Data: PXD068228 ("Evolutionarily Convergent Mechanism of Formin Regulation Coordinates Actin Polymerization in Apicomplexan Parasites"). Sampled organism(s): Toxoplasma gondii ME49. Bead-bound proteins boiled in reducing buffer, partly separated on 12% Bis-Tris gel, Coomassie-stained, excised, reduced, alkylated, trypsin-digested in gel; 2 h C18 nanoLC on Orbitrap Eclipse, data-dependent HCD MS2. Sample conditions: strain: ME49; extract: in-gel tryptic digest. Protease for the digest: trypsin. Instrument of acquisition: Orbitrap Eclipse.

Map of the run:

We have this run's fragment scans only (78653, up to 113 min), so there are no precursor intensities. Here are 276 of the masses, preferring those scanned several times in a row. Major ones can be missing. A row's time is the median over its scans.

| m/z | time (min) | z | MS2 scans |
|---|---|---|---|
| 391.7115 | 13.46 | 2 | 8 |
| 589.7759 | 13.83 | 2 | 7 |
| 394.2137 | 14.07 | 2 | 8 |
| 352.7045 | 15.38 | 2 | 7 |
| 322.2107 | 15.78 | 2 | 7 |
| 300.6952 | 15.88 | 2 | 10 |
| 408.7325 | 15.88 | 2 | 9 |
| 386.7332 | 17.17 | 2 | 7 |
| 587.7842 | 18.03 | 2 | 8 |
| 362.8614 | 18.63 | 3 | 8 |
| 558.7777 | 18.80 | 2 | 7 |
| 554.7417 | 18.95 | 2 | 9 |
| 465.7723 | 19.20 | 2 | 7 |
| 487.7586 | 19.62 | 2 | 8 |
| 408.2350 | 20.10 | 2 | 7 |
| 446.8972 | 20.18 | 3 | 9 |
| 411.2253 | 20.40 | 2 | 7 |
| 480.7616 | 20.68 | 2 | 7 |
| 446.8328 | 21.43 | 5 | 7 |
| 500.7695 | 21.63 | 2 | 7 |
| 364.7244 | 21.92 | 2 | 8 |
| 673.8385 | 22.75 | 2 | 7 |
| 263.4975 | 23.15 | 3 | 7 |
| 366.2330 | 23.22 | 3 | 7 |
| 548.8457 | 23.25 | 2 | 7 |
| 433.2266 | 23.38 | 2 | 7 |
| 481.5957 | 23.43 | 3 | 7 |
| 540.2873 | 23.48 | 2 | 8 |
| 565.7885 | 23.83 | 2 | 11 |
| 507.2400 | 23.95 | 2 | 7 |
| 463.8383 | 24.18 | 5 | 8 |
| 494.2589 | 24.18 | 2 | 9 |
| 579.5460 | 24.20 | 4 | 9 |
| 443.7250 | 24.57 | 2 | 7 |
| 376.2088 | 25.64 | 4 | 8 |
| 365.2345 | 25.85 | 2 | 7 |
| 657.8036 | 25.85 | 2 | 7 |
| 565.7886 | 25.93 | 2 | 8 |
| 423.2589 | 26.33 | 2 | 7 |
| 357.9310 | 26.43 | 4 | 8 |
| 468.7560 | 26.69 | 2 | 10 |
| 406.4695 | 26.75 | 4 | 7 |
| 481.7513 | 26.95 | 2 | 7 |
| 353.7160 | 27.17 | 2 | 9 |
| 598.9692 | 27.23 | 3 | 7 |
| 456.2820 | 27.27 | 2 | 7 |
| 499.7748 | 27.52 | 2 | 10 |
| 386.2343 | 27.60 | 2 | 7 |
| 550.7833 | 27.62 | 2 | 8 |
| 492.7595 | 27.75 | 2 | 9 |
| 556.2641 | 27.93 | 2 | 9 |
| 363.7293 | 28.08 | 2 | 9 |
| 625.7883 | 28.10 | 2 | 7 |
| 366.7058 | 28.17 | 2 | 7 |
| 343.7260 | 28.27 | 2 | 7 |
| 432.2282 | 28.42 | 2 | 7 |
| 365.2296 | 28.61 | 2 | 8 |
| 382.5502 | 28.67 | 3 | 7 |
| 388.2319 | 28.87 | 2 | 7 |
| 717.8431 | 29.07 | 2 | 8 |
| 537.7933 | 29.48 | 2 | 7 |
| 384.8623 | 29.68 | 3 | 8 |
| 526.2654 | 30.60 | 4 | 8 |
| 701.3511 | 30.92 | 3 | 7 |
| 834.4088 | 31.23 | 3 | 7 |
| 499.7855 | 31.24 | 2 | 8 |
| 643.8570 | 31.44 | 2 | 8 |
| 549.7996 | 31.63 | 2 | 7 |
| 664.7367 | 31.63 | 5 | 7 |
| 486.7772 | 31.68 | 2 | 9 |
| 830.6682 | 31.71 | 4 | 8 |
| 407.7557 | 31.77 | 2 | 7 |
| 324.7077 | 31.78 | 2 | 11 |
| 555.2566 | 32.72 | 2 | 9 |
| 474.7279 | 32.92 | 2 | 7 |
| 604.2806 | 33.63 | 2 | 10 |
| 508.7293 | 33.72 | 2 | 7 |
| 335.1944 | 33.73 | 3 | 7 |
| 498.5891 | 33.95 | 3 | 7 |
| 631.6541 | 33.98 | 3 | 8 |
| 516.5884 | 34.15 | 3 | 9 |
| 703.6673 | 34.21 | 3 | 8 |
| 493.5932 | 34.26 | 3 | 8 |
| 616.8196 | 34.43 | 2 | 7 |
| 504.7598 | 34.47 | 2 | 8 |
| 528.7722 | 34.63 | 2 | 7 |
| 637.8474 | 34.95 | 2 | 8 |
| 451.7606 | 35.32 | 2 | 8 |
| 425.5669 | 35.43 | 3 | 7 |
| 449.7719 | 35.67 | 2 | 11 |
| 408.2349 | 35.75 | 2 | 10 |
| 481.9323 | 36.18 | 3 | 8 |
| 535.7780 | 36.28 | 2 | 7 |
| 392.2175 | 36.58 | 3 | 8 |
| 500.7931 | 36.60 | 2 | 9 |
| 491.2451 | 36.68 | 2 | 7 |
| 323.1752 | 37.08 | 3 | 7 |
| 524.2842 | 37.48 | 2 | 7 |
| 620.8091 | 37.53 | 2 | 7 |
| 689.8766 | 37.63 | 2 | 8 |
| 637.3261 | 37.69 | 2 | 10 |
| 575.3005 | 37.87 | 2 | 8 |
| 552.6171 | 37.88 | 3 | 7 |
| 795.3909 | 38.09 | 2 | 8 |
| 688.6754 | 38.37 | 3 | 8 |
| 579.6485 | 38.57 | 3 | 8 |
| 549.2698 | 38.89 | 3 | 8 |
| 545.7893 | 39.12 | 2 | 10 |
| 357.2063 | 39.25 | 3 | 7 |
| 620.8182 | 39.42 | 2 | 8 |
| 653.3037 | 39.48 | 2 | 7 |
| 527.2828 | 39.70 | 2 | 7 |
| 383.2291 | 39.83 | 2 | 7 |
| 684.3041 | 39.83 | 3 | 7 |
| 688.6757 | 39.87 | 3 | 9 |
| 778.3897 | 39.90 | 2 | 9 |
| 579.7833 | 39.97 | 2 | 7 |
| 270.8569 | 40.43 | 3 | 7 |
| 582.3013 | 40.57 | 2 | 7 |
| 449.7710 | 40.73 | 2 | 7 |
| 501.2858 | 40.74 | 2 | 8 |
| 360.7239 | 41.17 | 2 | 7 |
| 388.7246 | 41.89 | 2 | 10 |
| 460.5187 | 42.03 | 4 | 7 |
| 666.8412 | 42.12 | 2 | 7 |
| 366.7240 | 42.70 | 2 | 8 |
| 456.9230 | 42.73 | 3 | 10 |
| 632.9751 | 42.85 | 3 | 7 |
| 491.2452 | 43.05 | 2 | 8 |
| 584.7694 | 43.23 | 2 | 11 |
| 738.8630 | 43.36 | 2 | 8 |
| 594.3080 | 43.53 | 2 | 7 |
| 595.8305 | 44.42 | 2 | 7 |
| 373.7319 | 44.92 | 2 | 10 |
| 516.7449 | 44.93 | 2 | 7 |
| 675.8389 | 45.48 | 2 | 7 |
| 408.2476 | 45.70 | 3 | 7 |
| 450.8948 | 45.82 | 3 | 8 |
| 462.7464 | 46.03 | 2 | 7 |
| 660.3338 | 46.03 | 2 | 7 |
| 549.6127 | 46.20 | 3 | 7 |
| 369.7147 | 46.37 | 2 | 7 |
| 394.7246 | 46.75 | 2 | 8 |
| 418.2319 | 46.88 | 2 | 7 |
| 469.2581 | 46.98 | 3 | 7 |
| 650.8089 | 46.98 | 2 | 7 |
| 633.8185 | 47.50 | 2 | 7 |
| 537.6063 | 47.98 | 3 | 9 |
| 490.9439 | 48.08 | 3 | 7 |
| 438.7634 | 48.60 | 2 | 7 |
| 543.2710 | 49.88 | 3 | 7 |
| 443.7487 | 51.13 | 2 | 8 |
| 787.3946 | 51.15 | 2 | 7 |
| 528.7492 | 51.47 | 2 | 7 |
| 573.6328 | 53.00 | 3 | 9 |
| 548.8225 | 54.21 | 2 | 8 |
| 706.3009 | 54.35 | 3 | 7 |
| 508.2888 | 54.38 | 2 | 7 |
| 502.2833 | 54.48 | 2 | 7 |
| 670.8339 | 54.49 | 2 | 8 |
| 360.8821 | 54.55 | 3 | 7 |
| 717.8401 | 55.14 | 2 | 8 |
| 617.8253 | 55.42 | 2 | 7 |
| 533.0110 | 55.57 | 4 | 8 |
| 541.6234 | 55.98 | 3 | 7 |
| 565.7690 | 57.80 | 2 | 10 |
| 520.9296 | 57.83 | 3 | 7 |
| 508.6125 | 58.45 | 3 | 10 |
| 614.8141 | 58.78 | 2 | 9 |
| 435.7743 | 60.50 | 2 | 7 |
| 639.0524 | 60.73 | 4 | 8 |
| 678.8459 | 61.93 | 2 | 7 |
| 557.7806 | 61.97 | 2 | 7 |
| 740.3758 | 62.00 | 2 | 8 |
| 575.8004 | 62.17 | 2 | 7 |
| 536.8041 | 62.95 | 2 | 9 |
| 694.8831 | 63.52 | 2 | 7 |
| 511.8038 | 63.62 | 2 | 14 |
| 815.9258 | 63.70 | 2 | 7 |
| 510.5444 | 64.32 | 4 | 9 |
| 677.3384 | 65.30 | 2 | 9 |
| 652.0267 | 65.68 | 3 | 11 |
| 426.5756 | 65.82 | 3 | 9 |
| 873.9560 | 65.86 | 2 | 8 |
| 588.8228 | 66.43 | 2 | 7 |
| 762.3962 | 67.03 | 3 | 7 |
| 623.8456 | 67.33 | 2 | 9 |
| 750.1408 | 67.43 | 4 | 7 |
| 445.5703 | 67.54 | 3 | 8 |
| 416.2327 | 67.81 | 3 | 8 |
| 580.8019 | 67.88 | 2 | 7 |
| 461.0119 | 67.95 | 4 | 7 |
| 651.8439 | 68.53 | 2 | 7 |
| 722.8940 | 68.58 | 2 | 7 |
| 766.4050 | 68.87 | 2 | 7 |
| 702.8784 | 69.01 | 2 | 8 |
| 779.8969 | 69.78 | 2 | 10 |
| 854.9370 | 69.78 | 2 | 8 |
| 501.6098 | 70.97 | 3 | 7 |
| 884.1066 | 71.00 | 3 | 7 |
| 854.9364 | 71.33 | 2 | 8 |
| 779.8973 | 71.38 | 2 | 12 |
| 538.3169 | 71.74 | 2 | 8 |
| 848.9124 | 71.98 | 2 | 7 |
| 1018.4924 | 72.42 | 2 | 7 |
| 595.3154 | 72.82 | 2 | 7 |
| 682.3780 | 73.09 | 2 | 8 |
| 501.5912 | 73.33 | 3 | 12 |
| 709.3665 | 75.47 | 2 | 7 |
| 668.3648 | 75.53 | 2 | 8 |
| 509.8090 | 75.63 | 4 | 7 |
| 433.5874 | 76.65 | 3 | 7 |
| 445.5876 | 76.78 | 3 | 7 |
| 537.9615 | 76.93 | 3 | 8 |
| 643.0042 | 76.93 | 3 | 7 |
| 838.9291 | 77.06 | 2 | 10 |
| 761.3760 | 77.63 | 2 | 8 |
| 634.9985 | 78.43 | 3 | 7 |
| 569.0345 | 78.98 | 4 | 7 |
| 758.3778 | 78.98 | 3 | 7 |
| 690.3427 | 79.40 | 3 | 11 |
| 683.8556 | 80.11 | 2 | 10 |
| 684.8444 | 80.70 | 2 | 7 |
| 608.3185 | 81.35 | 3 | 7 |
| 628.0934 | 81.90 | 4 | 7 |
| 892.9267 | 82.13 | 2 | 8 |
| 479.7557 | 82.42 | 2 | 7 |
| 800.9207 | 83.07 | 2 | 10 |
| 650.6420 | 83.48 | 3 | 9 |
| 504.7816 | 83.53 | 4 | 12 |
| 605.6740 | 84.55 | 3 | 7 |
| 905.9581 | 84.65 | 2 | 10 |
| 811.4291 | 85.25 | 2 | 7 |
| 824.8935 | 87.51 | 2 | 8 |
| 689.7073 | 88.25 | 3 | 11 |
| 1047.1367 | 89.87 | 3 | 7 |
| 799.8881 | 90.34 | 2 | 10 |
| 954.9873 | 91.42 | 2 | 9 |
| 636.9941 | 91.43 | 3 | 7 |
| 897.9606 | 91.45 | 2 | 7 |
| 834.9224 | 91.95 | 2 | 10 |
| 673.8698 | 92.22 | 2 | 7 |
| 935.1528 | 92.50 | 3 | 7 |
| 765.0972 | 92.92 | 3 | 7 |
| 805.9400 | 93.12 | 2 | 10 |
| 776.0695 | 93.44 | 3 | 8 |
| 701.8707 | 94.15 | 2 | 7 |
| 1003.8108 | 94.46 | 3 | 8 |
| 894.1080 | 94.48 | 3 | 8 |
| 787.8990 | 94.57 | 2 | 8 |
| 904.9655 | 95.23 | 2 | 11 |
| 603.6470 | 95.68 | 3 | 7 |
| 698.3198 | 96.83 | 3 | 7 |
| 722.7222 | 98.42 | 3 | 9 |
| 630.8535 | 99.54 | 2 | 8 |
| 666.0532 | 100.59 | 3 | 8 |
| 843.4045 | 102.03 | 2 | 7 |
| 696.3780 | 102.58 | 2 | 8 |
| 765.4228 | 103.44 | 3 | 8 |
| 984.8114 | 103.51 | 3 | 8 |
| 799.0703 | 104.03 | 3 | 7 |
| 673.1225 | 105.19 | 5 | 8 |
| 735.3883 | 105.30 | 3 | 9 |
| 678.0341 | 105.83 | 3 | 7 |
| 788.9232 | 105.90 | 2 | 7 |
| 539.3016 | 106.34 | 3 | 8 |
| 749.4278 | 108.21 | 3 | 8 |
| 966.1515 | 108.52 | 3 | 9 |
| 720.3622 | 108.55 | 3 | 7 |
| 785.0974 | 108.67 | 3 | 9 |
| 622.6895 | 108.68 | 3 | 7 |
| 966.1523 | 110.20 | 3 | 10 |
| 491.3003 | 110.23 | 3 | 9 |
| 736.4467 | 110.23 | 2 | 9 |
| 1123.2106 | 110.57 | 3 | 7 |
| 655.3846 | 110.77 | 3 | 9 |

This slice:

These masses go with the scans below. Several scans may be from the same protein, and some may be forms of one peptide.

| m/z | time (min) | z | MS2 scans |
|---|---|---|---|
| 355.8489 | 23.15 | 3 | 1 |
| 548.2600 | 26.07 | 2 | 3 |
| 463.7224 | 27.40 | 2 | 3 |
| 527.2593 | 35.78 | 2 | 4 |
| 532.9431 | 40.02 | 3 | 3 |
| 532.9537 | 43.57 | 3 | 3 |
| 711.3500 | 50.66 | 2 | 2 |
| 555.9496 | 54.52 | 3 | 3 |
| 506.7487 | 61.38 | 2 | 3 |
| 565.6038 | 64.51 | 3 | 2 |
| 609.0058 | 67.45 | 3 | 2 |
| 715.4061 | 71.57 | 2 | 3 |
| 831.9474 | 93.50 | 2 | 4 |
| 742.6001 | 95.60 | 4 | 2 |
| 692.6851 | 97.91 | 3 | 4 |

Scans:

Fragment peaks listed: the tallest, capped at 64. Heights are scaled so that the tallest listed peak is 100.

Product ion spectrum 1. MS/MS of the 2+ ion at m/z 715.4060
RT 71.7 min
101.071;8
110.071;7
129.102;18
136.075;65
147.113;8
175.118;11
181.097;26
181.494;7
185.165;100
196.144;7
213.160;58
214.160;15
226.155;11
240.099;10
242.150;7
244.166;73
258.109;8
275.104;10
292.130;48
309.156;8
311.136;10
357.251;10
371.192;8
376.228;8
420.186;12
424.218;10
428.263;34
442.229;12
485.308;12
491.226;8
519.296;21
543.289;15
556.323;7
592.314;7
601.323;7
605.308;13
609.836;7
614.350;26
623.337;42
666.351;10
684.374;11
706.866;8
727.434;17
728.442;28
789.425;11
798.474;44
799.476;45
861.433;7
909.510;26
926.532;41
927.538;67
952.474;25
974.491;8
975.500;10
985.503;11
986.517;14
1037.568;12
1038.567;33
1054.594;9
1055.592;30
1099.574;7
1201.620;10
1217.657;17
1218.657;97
Top hit: VIYQQALEQLPK
Est. probability: 0.99
Next best: none close
From: Crooked neck family 1 protein isoform 2, putative (TGME49_269200, S8EY47)
Fragment ions: 101.07 -> imm Q; 129.10 -> y1-H2O; 136.08 -> imm Y; 147.11 -> y1; 185.17 -> a2; 213.16 -> b2; 226.16 -> y2-H2O; 244.17 -> y2; 357.25 -> y3; 371.19 -> internal LEQ; 376.23 -> b3; 420.19 -> internal YQQ; 442.23 -> internal QALE; 485.31 -> y4; 491.23 -> internal YQQA; 614.35 -> y5; 727.43 -> y6; 798.47 -> y7; 799.48 -> y7 iso1; 909.51 -> y8-NH3; 926.53 -> y8; 1037.57 -> y9-NH3; 1054.59 -> y9; 1217.66 -> y10

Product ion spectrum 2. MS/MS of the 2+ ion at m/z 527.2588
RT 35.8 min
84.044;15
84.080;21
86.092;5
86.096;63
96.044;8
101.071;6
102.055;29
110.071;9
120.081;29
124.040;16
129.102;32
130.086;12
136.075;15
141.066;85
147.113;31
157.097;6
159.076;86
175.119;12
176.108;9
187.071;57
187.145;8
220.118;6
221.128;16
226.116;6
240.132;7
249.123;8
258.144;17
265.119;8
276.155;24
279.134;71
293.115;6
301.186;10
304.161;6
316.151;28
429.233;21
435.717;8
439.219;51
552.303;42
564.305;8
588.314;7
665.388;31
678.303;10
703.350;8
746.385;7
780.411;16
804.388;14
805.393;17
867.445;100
Top hit: GESDLLYEK
Est. probability: 0.99
Next best: none close
From: Crooked neck family 1 protein isoform 2, putative (TGME49_269200, S8EY47)
Fragment ions: 84.04 -> imm E-H2O; 84.08 -> imm K-NH3; 86.10 -> imm L/I; 102.06 -> imm E; 129.10 -> y1-H2O; 130.09 -> y1-NH3; 136.08 -> imm Y; 147.11 -> y1; 159.08 -> a2; 187.07 -> b2; 258.14 -> y2-H2O; 265.12 -> internal YE-CO; 276.16 -> y2; 293.12 -> internal YE; 316.15 -> internal SDL; 429.23 -> internal SDLL; 439.22 -> y3; 552.30 -> y4; 665.39 -> y5; 780.41 -> y6; 867.45 -> y7

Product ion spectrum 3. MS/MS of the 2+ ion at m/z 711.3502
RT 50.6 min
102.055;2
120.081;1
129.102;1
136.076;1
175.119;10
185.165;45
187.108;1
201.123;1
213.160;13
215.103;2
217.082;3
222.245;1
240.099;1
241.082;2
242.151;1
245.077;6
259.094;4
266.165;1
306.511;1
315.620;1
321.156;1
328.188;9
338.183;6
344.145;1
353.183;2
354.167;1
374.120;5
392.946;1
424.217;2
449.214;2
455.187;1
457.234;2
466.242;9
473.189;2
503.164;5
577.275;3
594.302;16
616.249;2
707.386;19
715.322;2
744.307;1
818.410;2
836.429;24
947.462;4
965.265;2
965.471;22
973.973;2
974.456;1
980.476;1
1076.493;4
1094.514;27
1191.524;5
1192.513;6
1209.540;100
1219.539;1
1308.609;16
Top hit: IVDEEELQQYR
Est. probability: 0.99
Next best: none close
From: Crooked neck family 1 protein isoform 2, putative (TGME49_269200, S8EY47)
Fragment ions: 102.06 -> imm E; 136.08 -> imm Y; 175.12 -> y1; 185.17 -> a2; 187.11 -> internal VD-CO; 213.16 -> b2; 215.10 -> internal VD; 217.08 -> internal DE-CO; 241.08 -> internal EE-H2O; 242.15 -> internal LQ; 245.08 -> internal DE; 259.09 -> internal EE; 321.16 -> y2-NH3; 328.19 -> b3; 338.18 -> y2; 344.15 -> internal VDE; 374.12 -> internal DEE; 449.21 -> y3-NH3; 457.23 -> b4; 466.24 -> y3; 473.19 -> internal VDEE; 503.16 -> internal DEEE; 577.28 -> y4-NH3; 594.30 -> y4; 707.39 -> y5; 715.32 -> b6; 836.43 -> y6; 947.46 -> y7-H2O; 965.47 -> y7; 1094.51 -> y8; 1191.52 -> y9-H2O; 1192.51 -> y9-NH3; 1209.54 -> y9; 1308.61 -> y10

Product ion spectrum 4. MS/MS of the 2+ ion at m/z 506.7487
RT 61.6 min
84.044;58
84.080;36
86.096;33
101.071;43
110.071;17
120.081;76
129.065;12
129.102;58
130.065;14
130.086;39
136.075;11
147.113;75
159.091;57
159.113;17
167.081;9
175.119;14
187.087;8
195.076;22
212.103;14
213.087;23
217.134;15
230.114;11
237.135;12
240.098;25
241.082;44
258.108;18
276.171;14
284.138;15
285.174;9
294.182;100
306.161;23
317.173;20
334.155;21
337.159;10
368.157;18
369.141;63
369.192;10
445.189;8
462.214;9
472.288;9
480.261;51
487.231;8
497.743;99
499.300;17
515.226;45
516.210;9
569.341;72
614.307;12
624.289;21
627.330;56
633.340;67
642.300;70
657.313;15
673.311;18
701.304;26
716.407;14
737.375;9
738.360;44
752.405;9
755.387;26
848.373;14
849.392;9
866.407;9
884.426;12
Top hit: QEQFWFK
Est. probability: 0.99
Next best: none close
From: Crooked neck family 1 protein isoform 2, putative (TGME49_269200, S8EY47)
Fragment ions: 84.04 -> imm E-H2O; 84.08 -> imm K-NH3; 101.07 -> a1; 120.08 -> imm F; 129.10 -> y1-H2O; 130.09 -> y1-NH3; 147.11 -> y1; 159.09 -> imm W; 230.11 -> a2; 240.10 -> b2-H2O; 241.08 -> b2-NH3; 258.11 -> b2; 276.17 -> y2-H2O; 294.18 -> y2; 306.16 -> internal FW-CO; 334.16 -> internal FW; 368.16 -> b3-H2O; 369.14 -> b3-NH3; 462.21 -> internal QFW; 480.26 -> y3; 497.74 -> precursor-H2O++; 515.23 -> b4-H2O; 516.21 -> b4-NH3; 627.33 -> y4; 701.30 -> b5-H2O; 738.36 -> y5-NH3; 755.39 -> y5; 848.37 -> b6-H2O; 884.43 -> y6

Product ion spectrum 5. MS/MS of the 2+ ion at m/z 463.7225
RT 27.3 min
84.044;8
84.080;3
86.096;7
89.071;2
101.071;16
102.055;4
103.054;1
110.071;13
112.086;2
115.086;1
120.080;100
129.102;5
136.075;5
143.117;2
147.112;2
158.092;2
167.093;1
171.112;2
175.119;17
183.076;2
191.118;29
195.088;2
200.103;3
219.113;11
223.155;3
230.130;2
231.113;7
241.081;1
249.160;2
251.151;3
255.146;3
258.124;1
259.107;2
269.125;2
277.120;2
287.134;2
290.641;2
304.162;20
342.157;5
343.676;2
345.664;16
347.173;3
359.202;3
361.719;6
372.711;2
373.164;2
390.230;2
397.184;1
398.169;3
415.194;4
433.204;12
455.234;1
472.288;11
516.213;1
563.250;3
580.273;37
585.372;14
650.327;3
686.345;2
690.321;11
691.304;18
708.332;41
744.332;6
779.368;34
Top hit: FAQFEER
Est. probability: 0.99
Next best: none close
From: Crooked neck family 1 protein isoform 2, putative (TGME49_269200, S8EY47)
Fragment ions: 84.04 -> imm E-H2O; 101.07 -> imm Q; 102.06 -> imm E; 112.09 -> imm R-NH3; 120.08 -> imm F; 158.09 -> y1-NH3; 175.12 -> y1; 191.12 -> a2; 200.10 -> internal AQ; 219.11 -> b2; 259.11 -> internal FE-H2O; 277.12 -> internal FE; 287.13 -> y2-NH3; 290.64 -> y4++; 304.16 -> y2; 345.66 -> y5-H2O++; 347.17 -> b3; 415.19 -> y3-H2O; 433.20 -> y3; 563.25 -> y4-NH3; 580.27 -> y4; 690.32 -> y5-H2O; 691.30 -> y5-NH3; 708.33 -> y5; 779.37 -> y6

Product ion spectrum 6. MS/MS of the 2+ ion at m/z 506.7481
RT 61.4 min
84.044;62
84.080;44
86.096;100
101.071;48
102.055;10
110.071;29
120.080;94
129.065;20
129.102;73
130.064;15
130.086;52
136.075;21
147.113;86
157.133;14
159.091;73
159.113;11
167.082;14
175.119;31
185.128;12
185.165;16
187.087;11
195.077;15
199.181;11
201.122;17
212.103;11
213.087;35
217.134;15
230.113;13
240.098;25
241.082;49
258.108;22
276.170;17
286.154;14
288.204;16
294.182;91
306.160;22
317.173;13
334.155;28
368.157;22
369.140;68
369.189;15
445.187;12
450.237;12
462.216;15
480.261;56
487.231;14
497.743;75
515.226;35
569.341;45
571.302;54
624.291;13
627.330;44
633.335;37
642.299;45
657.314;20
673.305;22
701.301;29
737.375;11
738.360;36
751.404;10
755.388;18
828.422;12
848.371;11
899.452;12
The same precursor as scan 4 and at about the same time. Shared peaks include that scan's b2, y1, y2, y3, y4 and y5.
Top hit: QEQFWFK
Est. probability: 0.99
Next best: none close
From: Crooked neck family 1 protein isoform 2, putative (TGME49_269200, S8EY47)
Fragment ions: 84.04 -> imm E-H2O; 84.08 -> imm K-NH3; 101.07 -> a1; 102.06 -> imm E; 120.08 -> imm F; 129.10 -> y1-H2O; 130.09 -> y1-NH3; 147.11 -> y1; 159.09 -> imm W; 230.11 -> a2; 240.10 -> b2-H2O; 241.08 -> b2-NH3; 258.11 -> b2; 276.17 -> y2-H2O; 294.18 -> y2; 306.16 -> internal FW-CO; 334.16 -> internal FW; 368.16 -> b3-H2O; 369.14 -> b3-NH3; 462.22 -> internal QFW; 480.26 -> y3; 497.74 -> precursor-H2O++; 515.23 -> b4-H2O; 627.33 -> y4; 701.30 -> b5-H2O; 738.36 -> y5-NH3; 755.39 -> y5; 848.37 -> b6-H2O

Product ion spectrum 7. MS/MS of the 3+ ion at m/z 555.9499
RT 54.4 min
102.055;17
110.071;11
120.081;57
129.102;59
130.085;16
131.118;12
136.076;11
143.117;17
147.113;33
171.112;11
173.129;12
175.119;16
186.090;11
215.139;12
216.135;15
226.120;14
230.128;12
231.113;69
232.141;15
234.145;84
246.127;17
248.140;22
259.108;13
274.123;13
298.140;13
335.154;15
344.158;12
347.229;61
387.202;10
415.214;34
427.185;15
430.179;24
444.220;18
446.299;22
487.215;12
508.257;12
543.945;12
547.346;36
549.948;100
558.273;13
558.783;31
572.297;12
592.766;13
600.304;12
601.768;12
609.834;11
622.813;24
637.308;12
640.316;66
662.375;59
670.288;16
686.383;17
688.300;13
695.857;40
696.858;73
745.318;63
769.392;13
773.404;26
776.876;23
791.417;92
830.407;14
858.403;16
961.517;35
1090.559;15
Top hit: QFGDKEGIEDTVLSK
Est. probability: 0.99
Next best: none close
From: Crooked neck family 1 protein isoform 2, putative (TGME49_269200, S8EY47)
Fragment ions: 102.06 -> imm E; 120.08 -> imm F; 129.10 -> y1-H2O; 130.09 -> y1-NH3; 143.12 -> internal GI-CO; 147.11 -> y1; 171.11 -> internal GI; 215.14 -> y4-NH3++; 216.14 -> y2-H2O; 234.15 -> y2; 248.14 -> a2; 259.11 -> b2-NH3; 344.16 -> b6-H2O++; 347.23 -> y3; 387.20 -> y7-H2O++; 446.30 -> y4; 547.35 -> y5; 549.95 -> precursor-H2O+++; 558.27 -> b5-H2O; 601.77 -> b11-H2O++; 609.83 -> y11++; 662.38 -> y6; 688.30 -> b6-NH3; 695.86 -> y13++; 745.32 -> b7-NH3; 769.39 -> y14++; 773.40 -> y7-H2O; 791.42 -> y7; 858.40 -> b8-NH3; 961.52 -> y9; 1090.56 -> y10

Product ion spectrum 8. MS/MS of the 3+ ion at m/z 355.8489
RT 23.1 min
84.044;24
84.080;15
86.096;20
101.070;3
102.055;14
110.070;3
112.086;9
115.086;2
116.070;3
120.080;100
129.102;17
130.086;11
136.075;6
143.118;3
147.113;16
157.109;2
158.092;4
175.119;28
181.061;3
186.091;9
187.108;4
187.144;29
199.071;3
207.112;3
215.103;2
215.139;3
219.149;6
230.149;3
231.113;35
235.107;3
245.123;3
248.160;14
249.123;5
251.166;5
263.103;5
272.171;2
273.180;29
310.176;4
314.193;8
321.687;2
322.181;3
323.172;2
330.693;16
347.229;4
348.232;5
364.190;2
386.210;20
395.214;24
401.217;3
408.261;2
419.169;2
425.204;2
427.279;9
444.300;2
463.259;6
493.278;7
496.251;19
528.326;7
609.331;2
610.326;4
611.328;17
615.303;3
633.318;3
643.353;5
Top hit: EFEDTLRR
Est. probability: 0.99
Next best: none close
From: Crooked neck family 1 protein isoform 2, putative (TGME49_269200, S8EY47)
Fragment ions: 84.04 -> imm E-H2O; 86.10 -> imm L/I; 102.06 -> a1; 112.09 -> imm R-NH3; 120.08 -> imm F; 157.11 -> y1-H2O; 158.09 -> y1-NH3; 175.12 -> y1; 187.14 -> internal TL-CO; 215.14 -> internal TL; 249.12 -> a2; 273.18 -> y4++; 314.19 -> y2-NH3; 321.69 -> y5-H2O++; 322.18 -> y5-NH3++; 330.69 -> y5++; 386.21 -> y6-H2O++; 395.21 -> y6++; 427.28 -> y3-NH3; 444.30 -> y3; 528.33 -> y4-NH3; 643.35 -> y5-NH3

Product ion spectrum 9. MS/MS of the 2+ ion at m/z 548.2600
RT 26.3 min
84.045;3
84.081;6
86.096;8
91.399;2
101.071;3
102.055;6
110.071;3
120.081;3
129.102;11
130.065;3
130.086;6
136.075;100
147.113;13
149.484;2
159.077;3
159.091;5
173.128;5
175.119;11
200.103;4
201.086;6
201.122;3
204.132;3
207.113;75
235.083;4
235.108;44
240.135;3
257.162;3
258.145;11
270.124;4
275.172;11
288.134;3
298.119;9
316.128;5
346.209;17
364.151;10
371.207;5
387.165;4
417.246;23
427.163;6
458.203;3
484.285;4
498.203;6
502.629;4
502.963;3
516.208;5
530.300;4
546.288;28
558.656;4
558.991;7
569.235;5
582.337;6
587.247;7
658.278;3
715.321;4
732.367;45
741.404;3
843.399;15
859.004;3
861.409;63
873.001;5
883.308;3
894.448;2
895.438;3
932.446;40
Top hit: YAEWEAAQK
Est. probability: 0.99
Next best: none close
From: Crooked neck family 1 protein isoform 2, putative (TGME49_269200, S8EY47)
Fragment ions: 84.05 -> imm E-H2O; 84.08 -> imm K-NH3; 101.07 -> imm Q; 102.06 -> imm E; 129.10 -> y1-H2O; 130.09 -> y1-NH3; 136.08 -> imm Y; 147.11 -> y1; 159.09 -> imm W; 200.10 -> internal AQ; 201.09 -> internal AE; 207.11 -> a2; 235.11 -> b2; 257.16 -> y2-H2O; 258.15 -> y2-NH3; 275.17 -> y2; 288.13 -> internal EW-CO; 298.12 -> internal EW-H2O; 316.13 -> internal EW; 346.21 -> y3; 364.15 -> b3; 387.17 -> internal AEW; 417.25 -> y4; 458.20 -> internal WEAA; 516.21 -> internal AEWE; 546.29 -> y5; 732.37 -> y6; 843.40 -> y7-H2O; 861.41 -> y7; 932.45 -> y8

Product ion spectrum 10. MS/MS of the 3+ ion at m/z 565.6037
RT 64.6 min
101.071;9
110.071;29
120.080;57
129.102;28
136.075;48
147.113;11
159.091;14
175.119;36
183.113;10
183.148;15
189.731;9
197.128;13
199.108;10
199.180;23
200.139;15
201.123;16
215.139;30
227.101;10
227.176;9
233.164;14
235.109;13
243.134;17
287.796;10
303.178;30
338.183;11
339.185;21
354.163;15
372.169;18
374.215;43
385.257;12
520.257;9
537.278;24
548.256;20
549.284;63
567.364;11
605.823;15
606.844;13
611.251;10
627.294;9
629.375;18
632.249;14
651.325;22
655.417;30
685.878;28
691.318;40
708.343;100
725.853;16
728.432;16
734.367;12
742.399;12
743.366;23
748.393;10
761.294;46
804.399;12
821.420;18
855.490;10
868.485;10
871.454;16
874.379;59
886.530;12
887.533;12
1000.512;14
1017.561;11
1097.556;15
Top hit: YAHMEELLGNYAGAR
Est. probability: 0.99
Next best: none close
From: Crooked neck family 1 protein isoform 2, putative (TGME49_269200, S8EY47)
Fragment ions: 110.07 -> imm H; 136.08 -> imm Y; 175.12 -> y1; 199.18 -> internal LL-CO; 227.18 -> internal LL; 235.11 -> b2; 303.18 -> y3; 372.17 -> b3; 374.22 -> y4; 520.26 -> y5-NH3; 537.28 -> y5; 632.25 -> b5; 651.33 -> y6; 691.32 -> y7-NH3; 708.34 -> y7; 761.29 -> b6; 804.40 -> y8-NH3; 821.42 -> y8; 874.38 -> b7
Looks chimeric with: ELELIPEKNEDLPR [z=3] - 243.13 -> b2; 385.26 -> y3; 743.37 -> y6; 1000.51 -> y8; 1097.56 -> y9

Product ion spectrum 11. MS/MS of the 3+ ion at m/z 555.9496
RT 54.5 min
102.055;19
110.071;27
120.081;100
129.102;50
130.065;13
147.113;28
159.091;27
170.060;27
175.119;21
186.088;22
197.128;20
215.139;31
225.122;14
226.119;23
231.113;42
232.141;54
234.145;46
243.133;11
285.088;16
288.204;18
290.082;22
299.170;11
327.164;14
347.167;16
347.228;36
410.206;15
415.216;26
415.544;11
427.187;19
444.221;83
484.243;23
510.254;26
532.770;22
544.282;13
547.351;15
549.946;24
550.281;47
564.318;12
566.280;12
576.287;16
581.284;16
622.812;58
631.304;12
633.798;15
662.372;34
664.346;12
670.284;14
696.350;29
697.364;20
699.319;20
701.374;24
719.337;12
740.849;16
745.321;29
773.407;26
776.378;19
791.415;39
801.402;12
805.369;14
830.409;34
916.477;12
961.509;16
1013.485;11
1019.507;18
Same precursor as scan 7 and at about the same time. Shared peaks include that scan's y1, y2, y3, y5, y6, y7 and y9.
Top hit: QFGDKEGIEDTVLSK
Est. probability: 0.99
Next best: none close
From: Crooked neck family 1 protein isoform 2, putative (TGME49_269200, S8EY47)
Fragment ions: 102.06 -> imm E; 120.08 -> imm F; 129.10 -> y1-H2O; 147.11 -> y1; 215.14 -> y4-NH3++; 234.15 -> y2; 347.23 -> y3; 547.35 -> y5; 549.95 -> precursor-H2O+++; 550.28 -> precursor-H2O+++ iso1; 662.37 -> y6; 745.32 -> b7-NH3; 773.41 -> y7-H2O; 791.42 -> y7; 961.51 -> y9

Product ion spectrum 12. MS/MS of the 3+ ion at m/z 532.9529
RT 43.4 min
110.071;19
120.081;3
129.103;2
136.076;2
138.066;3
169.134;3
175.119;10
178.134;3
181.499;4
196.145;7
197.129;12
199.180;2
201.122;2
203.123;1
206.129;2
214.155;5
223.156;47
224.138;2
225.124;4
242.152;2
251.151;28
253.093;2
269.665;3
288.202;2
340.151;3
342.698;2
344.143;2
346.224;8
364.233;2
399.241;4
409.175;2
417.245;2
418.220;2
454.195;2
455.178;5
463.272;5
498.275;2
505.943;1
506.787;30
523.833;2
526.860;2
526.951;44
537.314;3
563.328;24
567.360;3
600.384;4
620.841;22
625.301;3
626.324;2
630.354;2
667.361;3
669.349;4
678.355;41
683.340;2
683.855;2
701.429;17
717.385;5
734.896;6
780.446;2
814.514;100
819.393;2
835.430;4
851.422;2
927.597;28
Top hit: QLDDLSQIRPQQR
Est. probability: 0.99
Next best: none close
From: Crooked neck family 1 protein isoform 2, putative (TGME49_269200, S8EY47)
Fragment ions: 175.12 -> y1; 214.16 -> a2; 224.14 -> b2-H2O; 225.12 -> b2-NH3; 242.15 -> b2; 340.15 -> b3-NH3; 342.70 -> y5++; 344.14 -> internal LDD; 399.24 -> y6++; 454.20 -> b4-H2O; 455.18 -> b4-NH3; 463.27 -> y7++; 498.28 -> y8-NH3++; 506.79 -> y8++; 526.95 -> precursor-H2O+++; 563.33 -> y9++; 620.84 -> y10++; 667.36 -> y5-NH3; 669.35 -> y11-H2O++; 678.36 -> y11++; 734.90 -> y12++; 780.45 -> y6-NH3
Looks chimeric with: HLLTAQLIR [z=2] - 251.15 -> b2; 288.20 -> y2; 364.23 -> b3; 600.38 -> y5; 701.43 -> y6; 814.51 -> y7; 927.60 -> y8

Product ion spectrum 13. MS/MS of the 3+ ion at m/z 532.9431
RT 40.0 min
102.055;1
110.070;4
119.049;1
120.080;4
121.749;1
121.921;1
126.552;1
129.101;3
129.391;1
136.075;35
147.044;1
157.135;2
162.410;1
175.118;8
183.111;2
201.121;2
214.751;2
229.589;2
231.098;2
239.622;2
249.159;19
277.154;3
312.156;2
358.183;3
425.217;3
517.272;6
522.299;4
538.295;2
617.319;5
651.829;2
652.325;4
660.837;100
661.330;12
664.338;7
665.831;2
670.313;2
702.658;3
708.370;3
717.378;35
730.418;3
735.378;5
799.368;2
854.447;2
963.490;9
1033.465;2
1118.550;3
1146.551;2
Top hit: YLSNRPSQESFLR
Est. probability: 0.99
Next best: none close
From: Crooked neck family 1 protein isoform 2, putative (TGME49_269200, S8EY47)
Fragment ions: 102.06 -> imm E; 120.08 -> imm F; 136.08 -> imm Y; 175.12 -> y1; 183.11 -> internal LS-H2O; 201.12 -> internal LS; 249.16 -> a2; 277.15 -> b2; 358.18 -> internal SNR; 522.30 -> y4; 617.32 -> y10++; 651.83 -> y11-H2O++; 652.33 -> y11-NH3++; 660.84 -> y11++; 708.37 -> y12-H2O++; 717.38 -> y12++; 963.49 -> y8

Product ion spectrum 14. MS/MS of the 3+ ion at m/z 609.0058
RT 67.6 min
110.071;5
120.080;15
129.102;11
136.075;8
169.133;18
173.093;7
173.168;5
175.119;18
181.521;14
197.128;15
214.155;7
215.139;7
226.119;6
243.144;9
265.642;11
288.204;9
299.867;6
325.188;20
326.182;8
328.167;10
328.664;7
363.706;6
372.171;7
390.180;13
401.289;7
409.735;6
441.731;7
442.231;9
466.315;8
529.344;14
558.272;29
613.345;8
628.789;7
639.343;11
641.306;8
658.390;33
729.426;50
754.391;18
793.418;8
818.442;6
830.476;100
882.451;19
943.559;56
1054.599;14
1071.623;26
Top hit: NKM(ox)PAPVQITAEQLLR
Est. probability: 0.99
Next best: none close
From: Crooked neck family 1 protein isoform 2, putative (TGME49_269200, S8EY47)
Fragment ions: 169.13 -> internal PV-CO; 173.09 -> internal TA; 175.12 -> y1; 197.13 -> internal PV; 215.14 -> internal IT; 226.12 -> b2-NH3; 243.14 -> b2; 288.20 -> y2; 325.19 -> internal PVQ; 326.18 -> b3-CH4SO; 328.17 -> b6++; 372.17 -> b3-H2O; 390.18 -> b3; 401.29 -> y3; 441.73 -> b8++; 442.23 -> internal AEQL; 529.34 -> y4; 558.27 -> b5; 658.39 -> y5; 729.43 -> y6; 754.39 -> b7; 830.48 -> y7; 882.45 -> b8; 943.56 -> y8; 1054.60 -> y9-NH3; 1071.62 -> y9

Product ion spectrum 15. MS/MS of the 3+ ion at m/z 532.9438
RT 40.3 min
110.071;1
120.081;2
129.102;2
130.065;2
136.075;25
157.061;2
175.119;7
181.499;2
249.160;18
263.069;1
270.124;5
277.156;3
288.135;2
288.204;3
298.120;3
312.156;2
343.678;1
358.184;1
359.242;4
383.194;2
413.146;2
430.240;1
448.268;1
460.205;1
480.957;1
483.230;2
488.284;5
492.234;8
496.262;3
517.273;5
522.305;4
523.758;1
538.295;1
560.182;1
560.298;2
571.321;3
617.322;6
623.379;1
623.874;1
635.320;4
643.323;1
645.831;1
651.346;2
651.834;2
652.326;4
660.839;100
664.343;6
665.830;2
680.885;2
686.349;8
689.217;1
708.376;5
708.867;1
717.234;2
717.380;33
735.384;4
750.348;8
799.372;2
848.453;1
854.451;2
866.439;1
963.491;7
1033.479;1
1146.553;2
The same precursor as scan 13 and at about the same time. The peaks in common include that scan's b2, y1, y4, y8, y10++, y11++ and y12++.
Top hit: YLSNRPSQESFLR
Est. probability: 0.99
Next best: none close
From: Crooked neck family 1 protein isoform 2, putative (TGME49_269200, S8EY47)
Fragment ions: 120.08 -> imm F; 136.08 -> imm Y; 175.12 -> y1; 249.16 -> a2; 277.16 -> b2; 288.20 -> y2; 358.18 -> internal SNR; 522.31 -> y4; 560.30 -> y9++; 617.32 -> y10++; 651.35 -> y5; 651.83 -> y11-H2O++; 652.33 -> y11-NH3++; 660.84 -> y11++; 708.38 -> y12-H2O++; 708.87 -> y12-NH3++; 717.38 -> y12++; 866.44 -> y7; 963.49 -> y8

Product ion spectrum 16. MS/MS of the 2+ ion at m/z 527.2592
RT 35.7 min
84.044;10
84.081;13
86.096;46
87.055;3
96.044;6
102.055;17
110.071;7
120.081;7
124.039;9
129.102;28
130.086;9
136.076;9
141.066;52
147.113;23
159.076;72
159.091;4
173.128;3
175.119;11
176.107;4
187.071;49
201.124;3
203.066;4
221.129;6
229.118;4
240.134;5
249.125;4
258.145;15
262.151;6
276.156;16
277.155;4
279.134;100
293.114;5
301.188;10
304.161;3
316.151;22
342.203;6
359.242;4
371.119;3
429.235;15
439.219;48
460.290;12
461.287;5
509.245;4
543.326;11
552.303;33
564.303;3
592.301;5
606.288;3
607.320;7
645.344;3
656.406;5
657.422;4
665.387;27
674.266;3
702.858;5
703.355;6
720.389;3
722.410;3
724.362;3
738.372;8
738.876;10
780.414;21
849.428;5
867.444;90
Same precursor as scan 2 and at about the same time. Shared peaks include that scan's b2, y1, y2, y3, y4, y5, y6 and y7.
Top hit: GESDLLYEK
Est. probability: 0.99
Next best: none close
From: Crooked neck family 1 protein isoform 2, putative (TGME49_269200, S8EY47)
Fragment ions: 84.04 -> imm E-H2O; 84.08 -> imm K-NH3; 86.10 -> imm L/I; 102.06 -> imm E; 129.10 -> y1-H2O; 130.09 -> y1-NH3; 136.08 -> imm Y; 147.11 -> y1; 159.08 -> a2; 187.07 -> b2; 201.12 -> internal DL-CO; 203.07 -> internal SD; 229.12 -> internal DL; 258.15 -> y2-H2O; 276.16 -> y2; 277.16 -> internal LY; 293.11 -> internal YE; 316.15 -> internal SDL; 342.20 -> internal DLL; 371.12 -> b4-H2O; 429.24 -> internal SDLL; 439.22 -> y3; 552.30 -> y4; 665.39 -> y5; 780.41 -> y6; 849.43 -> y7-H2O; 867.44 -> y7

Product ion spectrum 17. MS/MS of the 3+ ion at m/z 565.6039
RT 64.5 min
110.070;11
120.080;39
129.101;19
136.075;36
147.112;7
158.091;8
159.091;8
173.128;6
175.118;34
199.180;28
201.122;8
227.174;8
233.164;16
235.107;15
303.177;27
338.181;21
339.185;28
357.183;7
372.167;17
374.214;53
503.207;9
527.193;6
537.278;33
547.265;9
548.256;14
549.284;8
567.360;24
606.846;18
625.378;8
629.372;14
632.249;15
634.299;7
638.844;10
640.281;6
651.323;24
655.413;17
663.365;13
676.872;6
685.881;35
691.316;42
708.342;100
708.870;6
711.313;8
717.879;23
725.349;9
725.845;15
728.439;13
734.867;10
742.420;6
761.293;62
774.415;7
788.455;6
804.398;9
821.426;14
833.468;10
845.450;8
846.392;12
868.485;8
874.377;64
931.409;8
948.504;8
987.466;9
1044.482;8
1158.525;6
The same precursor as scan 10 and at about the same time. The peaks in common include that scan's b7, y1, y3, y4, y5, y6, y7 and y8.
Top hit: YAHMEELLGNYAGAR
Est. probability: 0.99
Next best: none close
From: Crooked neck family 1 protein isoform 2, putative (TGME49_269200, S8EY47)
Fragment ions: 110.07 -> imm H; 136.08 -> imm Y; 158.09 -> y1-NH3; 175.12 -> y1; 199.18 -> internal LL-CO; 227.17 -> internal LL; 235.11 -> b2; 303.18 -> y3; 372.17 -> b3; 374.21 -> y4; 503.21 -> b4; 527.19 -> internal HMEE; 537.28 -> y5; 632.25 -> b5; 634.30 -> y6-NH3; 651.32 -> y6; 691.32 -> y7-NH3; 708.34 -> y7; 761.29 -> b6; 804.40 -> y8-NH3; 821.43 -> y8; 874.38 -> b7; 987.47 -> b8; 1044.48 -> b9; 1158.53 -> b10

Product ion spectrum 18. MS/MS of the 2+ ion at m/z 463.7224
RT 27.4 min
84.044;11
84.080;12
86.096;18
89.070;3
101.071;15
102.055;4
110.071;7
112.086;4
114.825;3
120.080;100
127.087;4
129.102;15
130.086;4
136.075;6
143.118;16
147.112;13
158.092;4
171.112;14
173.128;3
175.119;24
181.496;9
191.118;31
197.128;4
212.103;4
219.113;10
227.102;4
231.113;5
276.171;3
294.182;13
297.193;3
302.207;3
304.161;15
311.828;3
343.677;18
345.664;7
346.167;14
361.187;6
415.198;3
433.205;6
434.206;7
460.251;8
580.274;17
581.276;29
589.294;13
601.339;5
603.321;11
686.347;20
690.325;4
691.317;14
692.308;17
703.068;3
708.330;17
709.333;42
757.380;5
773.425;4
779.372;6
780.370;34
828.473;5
Same precursor as scan 5 and at about the same time. The peaks in common include scan 5's b2, y1, y2, y3, y4, y5 and y6.
Top hit: FAQFEER
Est. probability: 0.99
Next best: none close
From: Crooked neck family 1 protein isoform 2, putative (TGME49_269200, S8EY47)
Fragment ions: 84.04 -> imm E-H2O; 101.07 -> imm Q; 102.06 -> imm E; 112.09 -> imm R-NH3; 120.08 -> imm F; 158.09 -> y1-NH3; 175.12 -> y1; 191.12 -> a2; 219.11 -> b2; 304.16 -> y2; 345.66 -> y5-H2O++; 415.20 -> y3-H2O; 433.21 -> y3; 580.27 -> y4; 690.33 -> y5-H2O; 708.33 -> y5; 779.37 -> y6

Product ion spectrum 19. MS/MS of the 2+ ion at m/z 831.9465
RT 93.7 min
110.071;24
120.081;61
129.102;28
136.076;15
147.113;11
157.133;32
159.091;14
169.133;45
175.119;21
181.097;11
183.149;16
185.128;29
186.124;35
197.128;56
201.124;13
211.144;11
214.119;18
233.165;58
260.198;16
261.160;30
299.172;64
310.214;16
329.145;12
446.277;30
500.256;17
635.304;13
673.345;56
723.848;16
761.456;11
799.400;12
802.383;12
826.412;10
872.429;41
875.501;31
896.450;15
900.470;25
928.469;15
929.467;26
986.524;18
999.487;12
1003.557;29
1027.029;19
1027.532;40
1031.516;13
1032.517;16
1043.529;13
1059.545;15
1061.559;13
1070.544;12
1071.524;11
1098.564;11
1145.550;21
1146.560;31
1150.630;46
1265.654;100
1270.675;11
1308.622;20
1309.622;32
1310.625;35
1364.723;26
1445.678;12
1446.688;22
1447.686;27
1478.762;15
Top hit: ALNVDFQNTTLWLK
Est. probability: 0.99
Next best: none close
From: Crooked neck family 1 protein isoform 2, putative (TGME49_269200, S8EY47)
Fragment ions: 120.08 -> imm F; 129.10 -> y1-H2O; 147.11 -> y1; 157.13 -> a2; 159.09 -> imm W; 185.13 -> b2; 260.20 -> y2; 299.17 -> b3; 329.15 -> internal NVD; 446.28 -> y3; 761.46 -> y6; 875.50 -> y7; 986.52 -> y8-NH3; 1003.56 -> y8; 1150.63 -> y9; 1265.65 -> y10; 1364.72 -> y11; 1478.76 -> y12
Looks chimeric with: IFAGVNAEKEPIPVLPTVHYNMGGIPTNWR [z=4] - 175.12 -> y1; 261.16 -> b2; 673.35 -> y5; 900.47 -> y8; 1031.52 -> y9; 1059.55 -> b10; 1145.55 -> y10; 1308.62 -> y11; 1445.68 -> y12

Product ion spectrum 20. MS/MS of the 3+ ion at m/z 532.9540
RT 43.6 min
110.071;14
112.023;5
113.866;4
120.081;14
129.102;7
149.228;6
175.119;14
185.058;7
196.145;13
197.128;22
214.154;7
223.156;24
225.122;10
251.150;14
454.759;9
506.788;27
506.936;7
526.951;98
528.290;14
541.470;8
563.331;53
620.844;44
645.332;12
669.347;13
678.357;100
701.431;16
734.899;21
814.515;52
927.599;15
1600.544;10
Same precursor as scan 12 and at about the same time. Recurring here: that scan's y1, y8++, y9++, y10++, y11++ and y12++.
Top hit: QLDDLSQIRPQQR
Est. probability: 0.99
Next best: none close
From: Crooked neck family 1 protein isoform 2, putative (TGME49_269200, S8EY47)
Fragment ions: 175.12 -> y1; 214.15 -> a2; 225.12 -> b2-NH3; 454.76 -> y7-NH3++; 506.79 -> y8++; 526.95 -> precursor-H2O+++; 528.29 -> y4; 563.33 -> y9++; 620.84 -> y10++; 669.35 -> y11-H2O++; 678.36 -> y11++; 734.90 -> y12++

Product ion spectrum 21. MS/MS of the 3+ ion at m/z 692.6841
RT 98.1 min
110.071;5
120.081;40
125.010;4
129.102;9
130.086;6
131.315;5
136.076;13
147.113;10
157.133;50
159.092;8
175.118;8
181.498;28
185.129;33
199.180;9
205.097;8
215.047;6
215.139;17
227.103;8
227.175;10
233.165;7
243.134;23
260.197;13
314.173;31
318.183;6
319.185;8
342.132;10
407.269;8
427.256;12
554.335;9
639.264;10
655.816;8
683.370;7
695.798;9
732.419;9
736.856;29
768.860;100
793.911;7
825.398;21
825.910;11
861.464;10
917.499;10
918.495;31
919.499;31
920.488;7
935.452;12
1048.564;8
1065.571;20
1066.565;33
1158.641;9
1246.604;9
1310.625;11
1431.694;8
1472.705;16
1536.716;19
Top hit: AIELLPEDM(ox)LDEHFFLK
Est. probability: 0.99
Next best: none close
From: Crooked neck family 1 protein isoform 2, putative (TGME49_269200, S8EY47)
Fragment ions: 110.07 -> imm H; 120.08 -> imm F; 129.10 -> y1-H2O; 130.09 -> y1-NH3; 147.11 -> y1; 157.13 -> a2; 185.13 -> b2; 199.18 -> internal LL-CO; 215.14 -> internal IE-CO; 227.10 -> internal PE; 227.18 -> internal LL; 243.13 -> internal IE; 260.20 -> y2; 314.17 -> b3; 342.13 -> internal PED; 407.27 -> y3; 427.26 -> b4; 554.34 -> y4; 655.82 -> y10++; 736.86 -> y12-CH4SO++; 768.86 -> y12++; 825.40 -> y13++; 935.45 -> y7; 1048.56 -> y8; 1310.63 -> y10; 1472.71 -> y12-CH4SO; 1536.72 -> y12

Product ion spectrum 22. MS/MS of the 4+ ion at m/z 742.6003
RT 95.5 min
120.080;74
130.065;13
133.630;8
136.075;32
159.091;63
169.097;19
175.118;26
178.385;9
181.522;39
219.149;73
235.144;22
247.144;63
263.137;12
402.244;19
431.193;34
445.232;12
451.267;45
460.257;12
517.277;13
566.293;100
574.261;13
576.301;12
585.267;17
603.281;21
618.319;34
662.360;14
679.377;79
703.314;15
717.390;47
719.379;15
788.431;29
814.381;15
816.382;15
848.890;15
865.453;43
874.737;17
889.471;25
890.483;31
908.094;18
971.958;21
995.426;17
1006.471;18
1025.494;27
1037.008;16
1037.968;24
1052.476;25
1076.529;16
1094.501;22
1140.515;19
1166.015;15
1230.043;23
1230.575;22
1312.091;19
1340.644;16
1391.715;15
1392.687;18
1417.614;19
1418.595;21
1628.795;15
Top hit: VFVYEEELHGHPLNYDC(cam)WIDYIR
Est. probability: 0.99
Next best: none close
From: Crooked neck family 1 protein isoform 2, putative (TGME49_269200, S8EY47)
Fragment ions: 120.08 -> imm F; 136.08 -> imm Y; 159.09 -> imm W; 175.12 -> y1; 219.15 -> a2; 235.14 -> internal VY-CO; 247.14 -> b2; 263.14 -> internal VY; 445.23 -> internal LHGH; 451.27 -> y3; 566.29 -> y4; 603.28 -> internal PLNYD; 662.36 -> y5-NH3; 679.38 -> y5; 814.38 -> y12++; 865.45 -> y6; 874.74 -> y20+++; 971.96 -> b16++; 1025.49 -> y7; 1140.52 -> y8; 1230.04 -> y19++; 1340.64 -> b11; 1417.61 -> y10

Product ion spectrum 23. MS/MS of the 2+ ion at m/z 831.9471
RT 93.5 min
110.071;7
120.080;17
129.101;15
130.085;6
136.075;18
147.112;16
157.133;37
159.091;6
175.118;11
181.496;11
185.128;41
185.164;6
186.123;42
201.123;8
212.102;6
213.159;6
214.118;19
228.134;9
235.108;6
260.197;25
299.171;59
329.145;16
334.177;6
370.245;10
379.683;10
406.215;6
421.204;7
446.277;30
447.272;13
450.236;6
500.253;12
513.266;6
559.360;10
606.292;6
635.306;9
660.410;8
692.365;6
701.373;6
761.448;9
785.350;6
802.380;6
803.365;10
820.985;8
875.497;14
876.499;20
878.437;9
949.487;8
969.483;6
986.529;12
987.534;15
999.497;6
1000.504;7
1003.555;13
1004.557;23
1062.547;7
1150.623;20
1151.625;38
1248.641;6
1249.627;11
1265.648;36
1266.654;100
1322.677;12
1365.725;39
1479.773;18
The same precursor as scan 19 and at about the same time. Shared peaks include that scan's y1, y2, y3, y6, y7, y8, y9 and y10.
Top hit: ALNVDFQNTTLWLK
Est. probability: 0.99
Next best: none close
From: Crooked neck family 1 protein isoform 2, putative (TGME49_269200, S8EY47)
Fragment ions: 120.08 -> imm F; 129.10 -> y1-H2O; 130.09 -> y1-NH3; 147.11 -> y1; 157.13 -> a2; 159.09 -> imm W; 185.13 -> b2; 260.20 -> y2; 299.17 -> b3; 329.15 -> internal NVD; 446.28 -> y3; 513.27 -> b5; 559.36 -> y4; 660.41 -> y5; 761.45 -> y6; 875.50 -> y7; 986.53 -> y8-NH3; 987.53 -> y8-NH3 iso1; 1003.56 -> y8; 1150.62 -> y9; 1265.65 -> y10

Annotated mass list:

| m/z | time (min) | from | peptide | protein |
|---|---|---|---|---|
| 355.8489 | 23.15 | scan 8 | EFEDTLRR | Crooked neck family 1 protein isoform 2, putative (S8EY47) |
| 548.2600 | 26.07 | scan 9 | YAEWEAAQK | Crooked neck family 1 protein isoform 2, putative (S8EY47) |
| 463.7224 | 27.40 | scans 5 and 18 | FAQFEER | Crooked neck family 1 protein isoform 2, putative (S8EY47) |
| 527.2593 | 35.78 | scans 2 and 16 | GESDLLYEK | Crooked neck family 1 protein isoform 2, putative (S8EY47) |
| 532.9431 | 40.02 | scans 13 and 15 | YLSNRPSQESFLR | Crooked neck family 1 protein isoform 2, putative (S8EY47) |
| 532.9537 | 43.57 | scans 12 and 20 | QLDDLSQIRPQQR | Crooked neck family 1 protein isoform 2, putative (S8EY47) |
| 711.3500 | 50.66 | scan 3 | IVDEEELQQYR | Crooked neck family 1 protein isoform 2, putative (S8EY47) |
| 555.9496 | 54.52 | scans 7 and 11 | QFGDKEGIEDTVLSK | Crooked neck family 1 protein isoform 2, putative (S8EY47) |
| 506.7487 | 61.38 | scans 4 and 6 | QEQFWFK | Crooked neck family 1 protein isoform 2, putative (S8EY47) |
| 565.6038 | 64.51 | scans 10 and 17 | YAHMEELLGNYAGAR | Crooked neck family 1 protein isoform 2, putative (S8EY47) |
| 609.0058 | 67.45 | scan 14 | NKM(ox)PAPVQITAEQLLR | Crooked neck family 1 protein isoform 2, putative (S8EY47) |
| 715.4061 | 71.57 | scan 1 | VIYQQALEQLPK | Crooked neck family 1 protein isoform 2, putative (S8EY47) |
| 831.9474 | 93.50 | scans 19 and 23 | ALNVDFQNTTLWLK | Crooked neck family 1 protein isoform 2, putative (S8EY47) |
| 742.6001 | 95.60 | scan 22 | VFVYEEELHGHPLNYDC(cam)WIDYIR | Crooked neck family 1 protein isoform 2, putative (S8EY47) |
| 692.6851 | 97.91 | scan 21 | AIELLPEDM(ox)LDEHFFLK | Crooked neck family 1 protein isoform 2, putative (S8EY47) |

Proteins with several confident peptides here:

- Scans 1, 2, 3, 4, 5, 6, 7, 8, 9, 10, 11, 12, 13, 14, 15, 16, 17, 18, 19, 20, 21, 22 and 23: 15 peptides of Crooked neck family 1 protein isoform 2, putative (TGME49_269200, S8EY47). These scans cover residues 35-50, 56-79, 85-92, 103-111, 123-136, 164-185, 224-236, 257-280, 289-309, 316-330 and 332-354 of its 686 residues.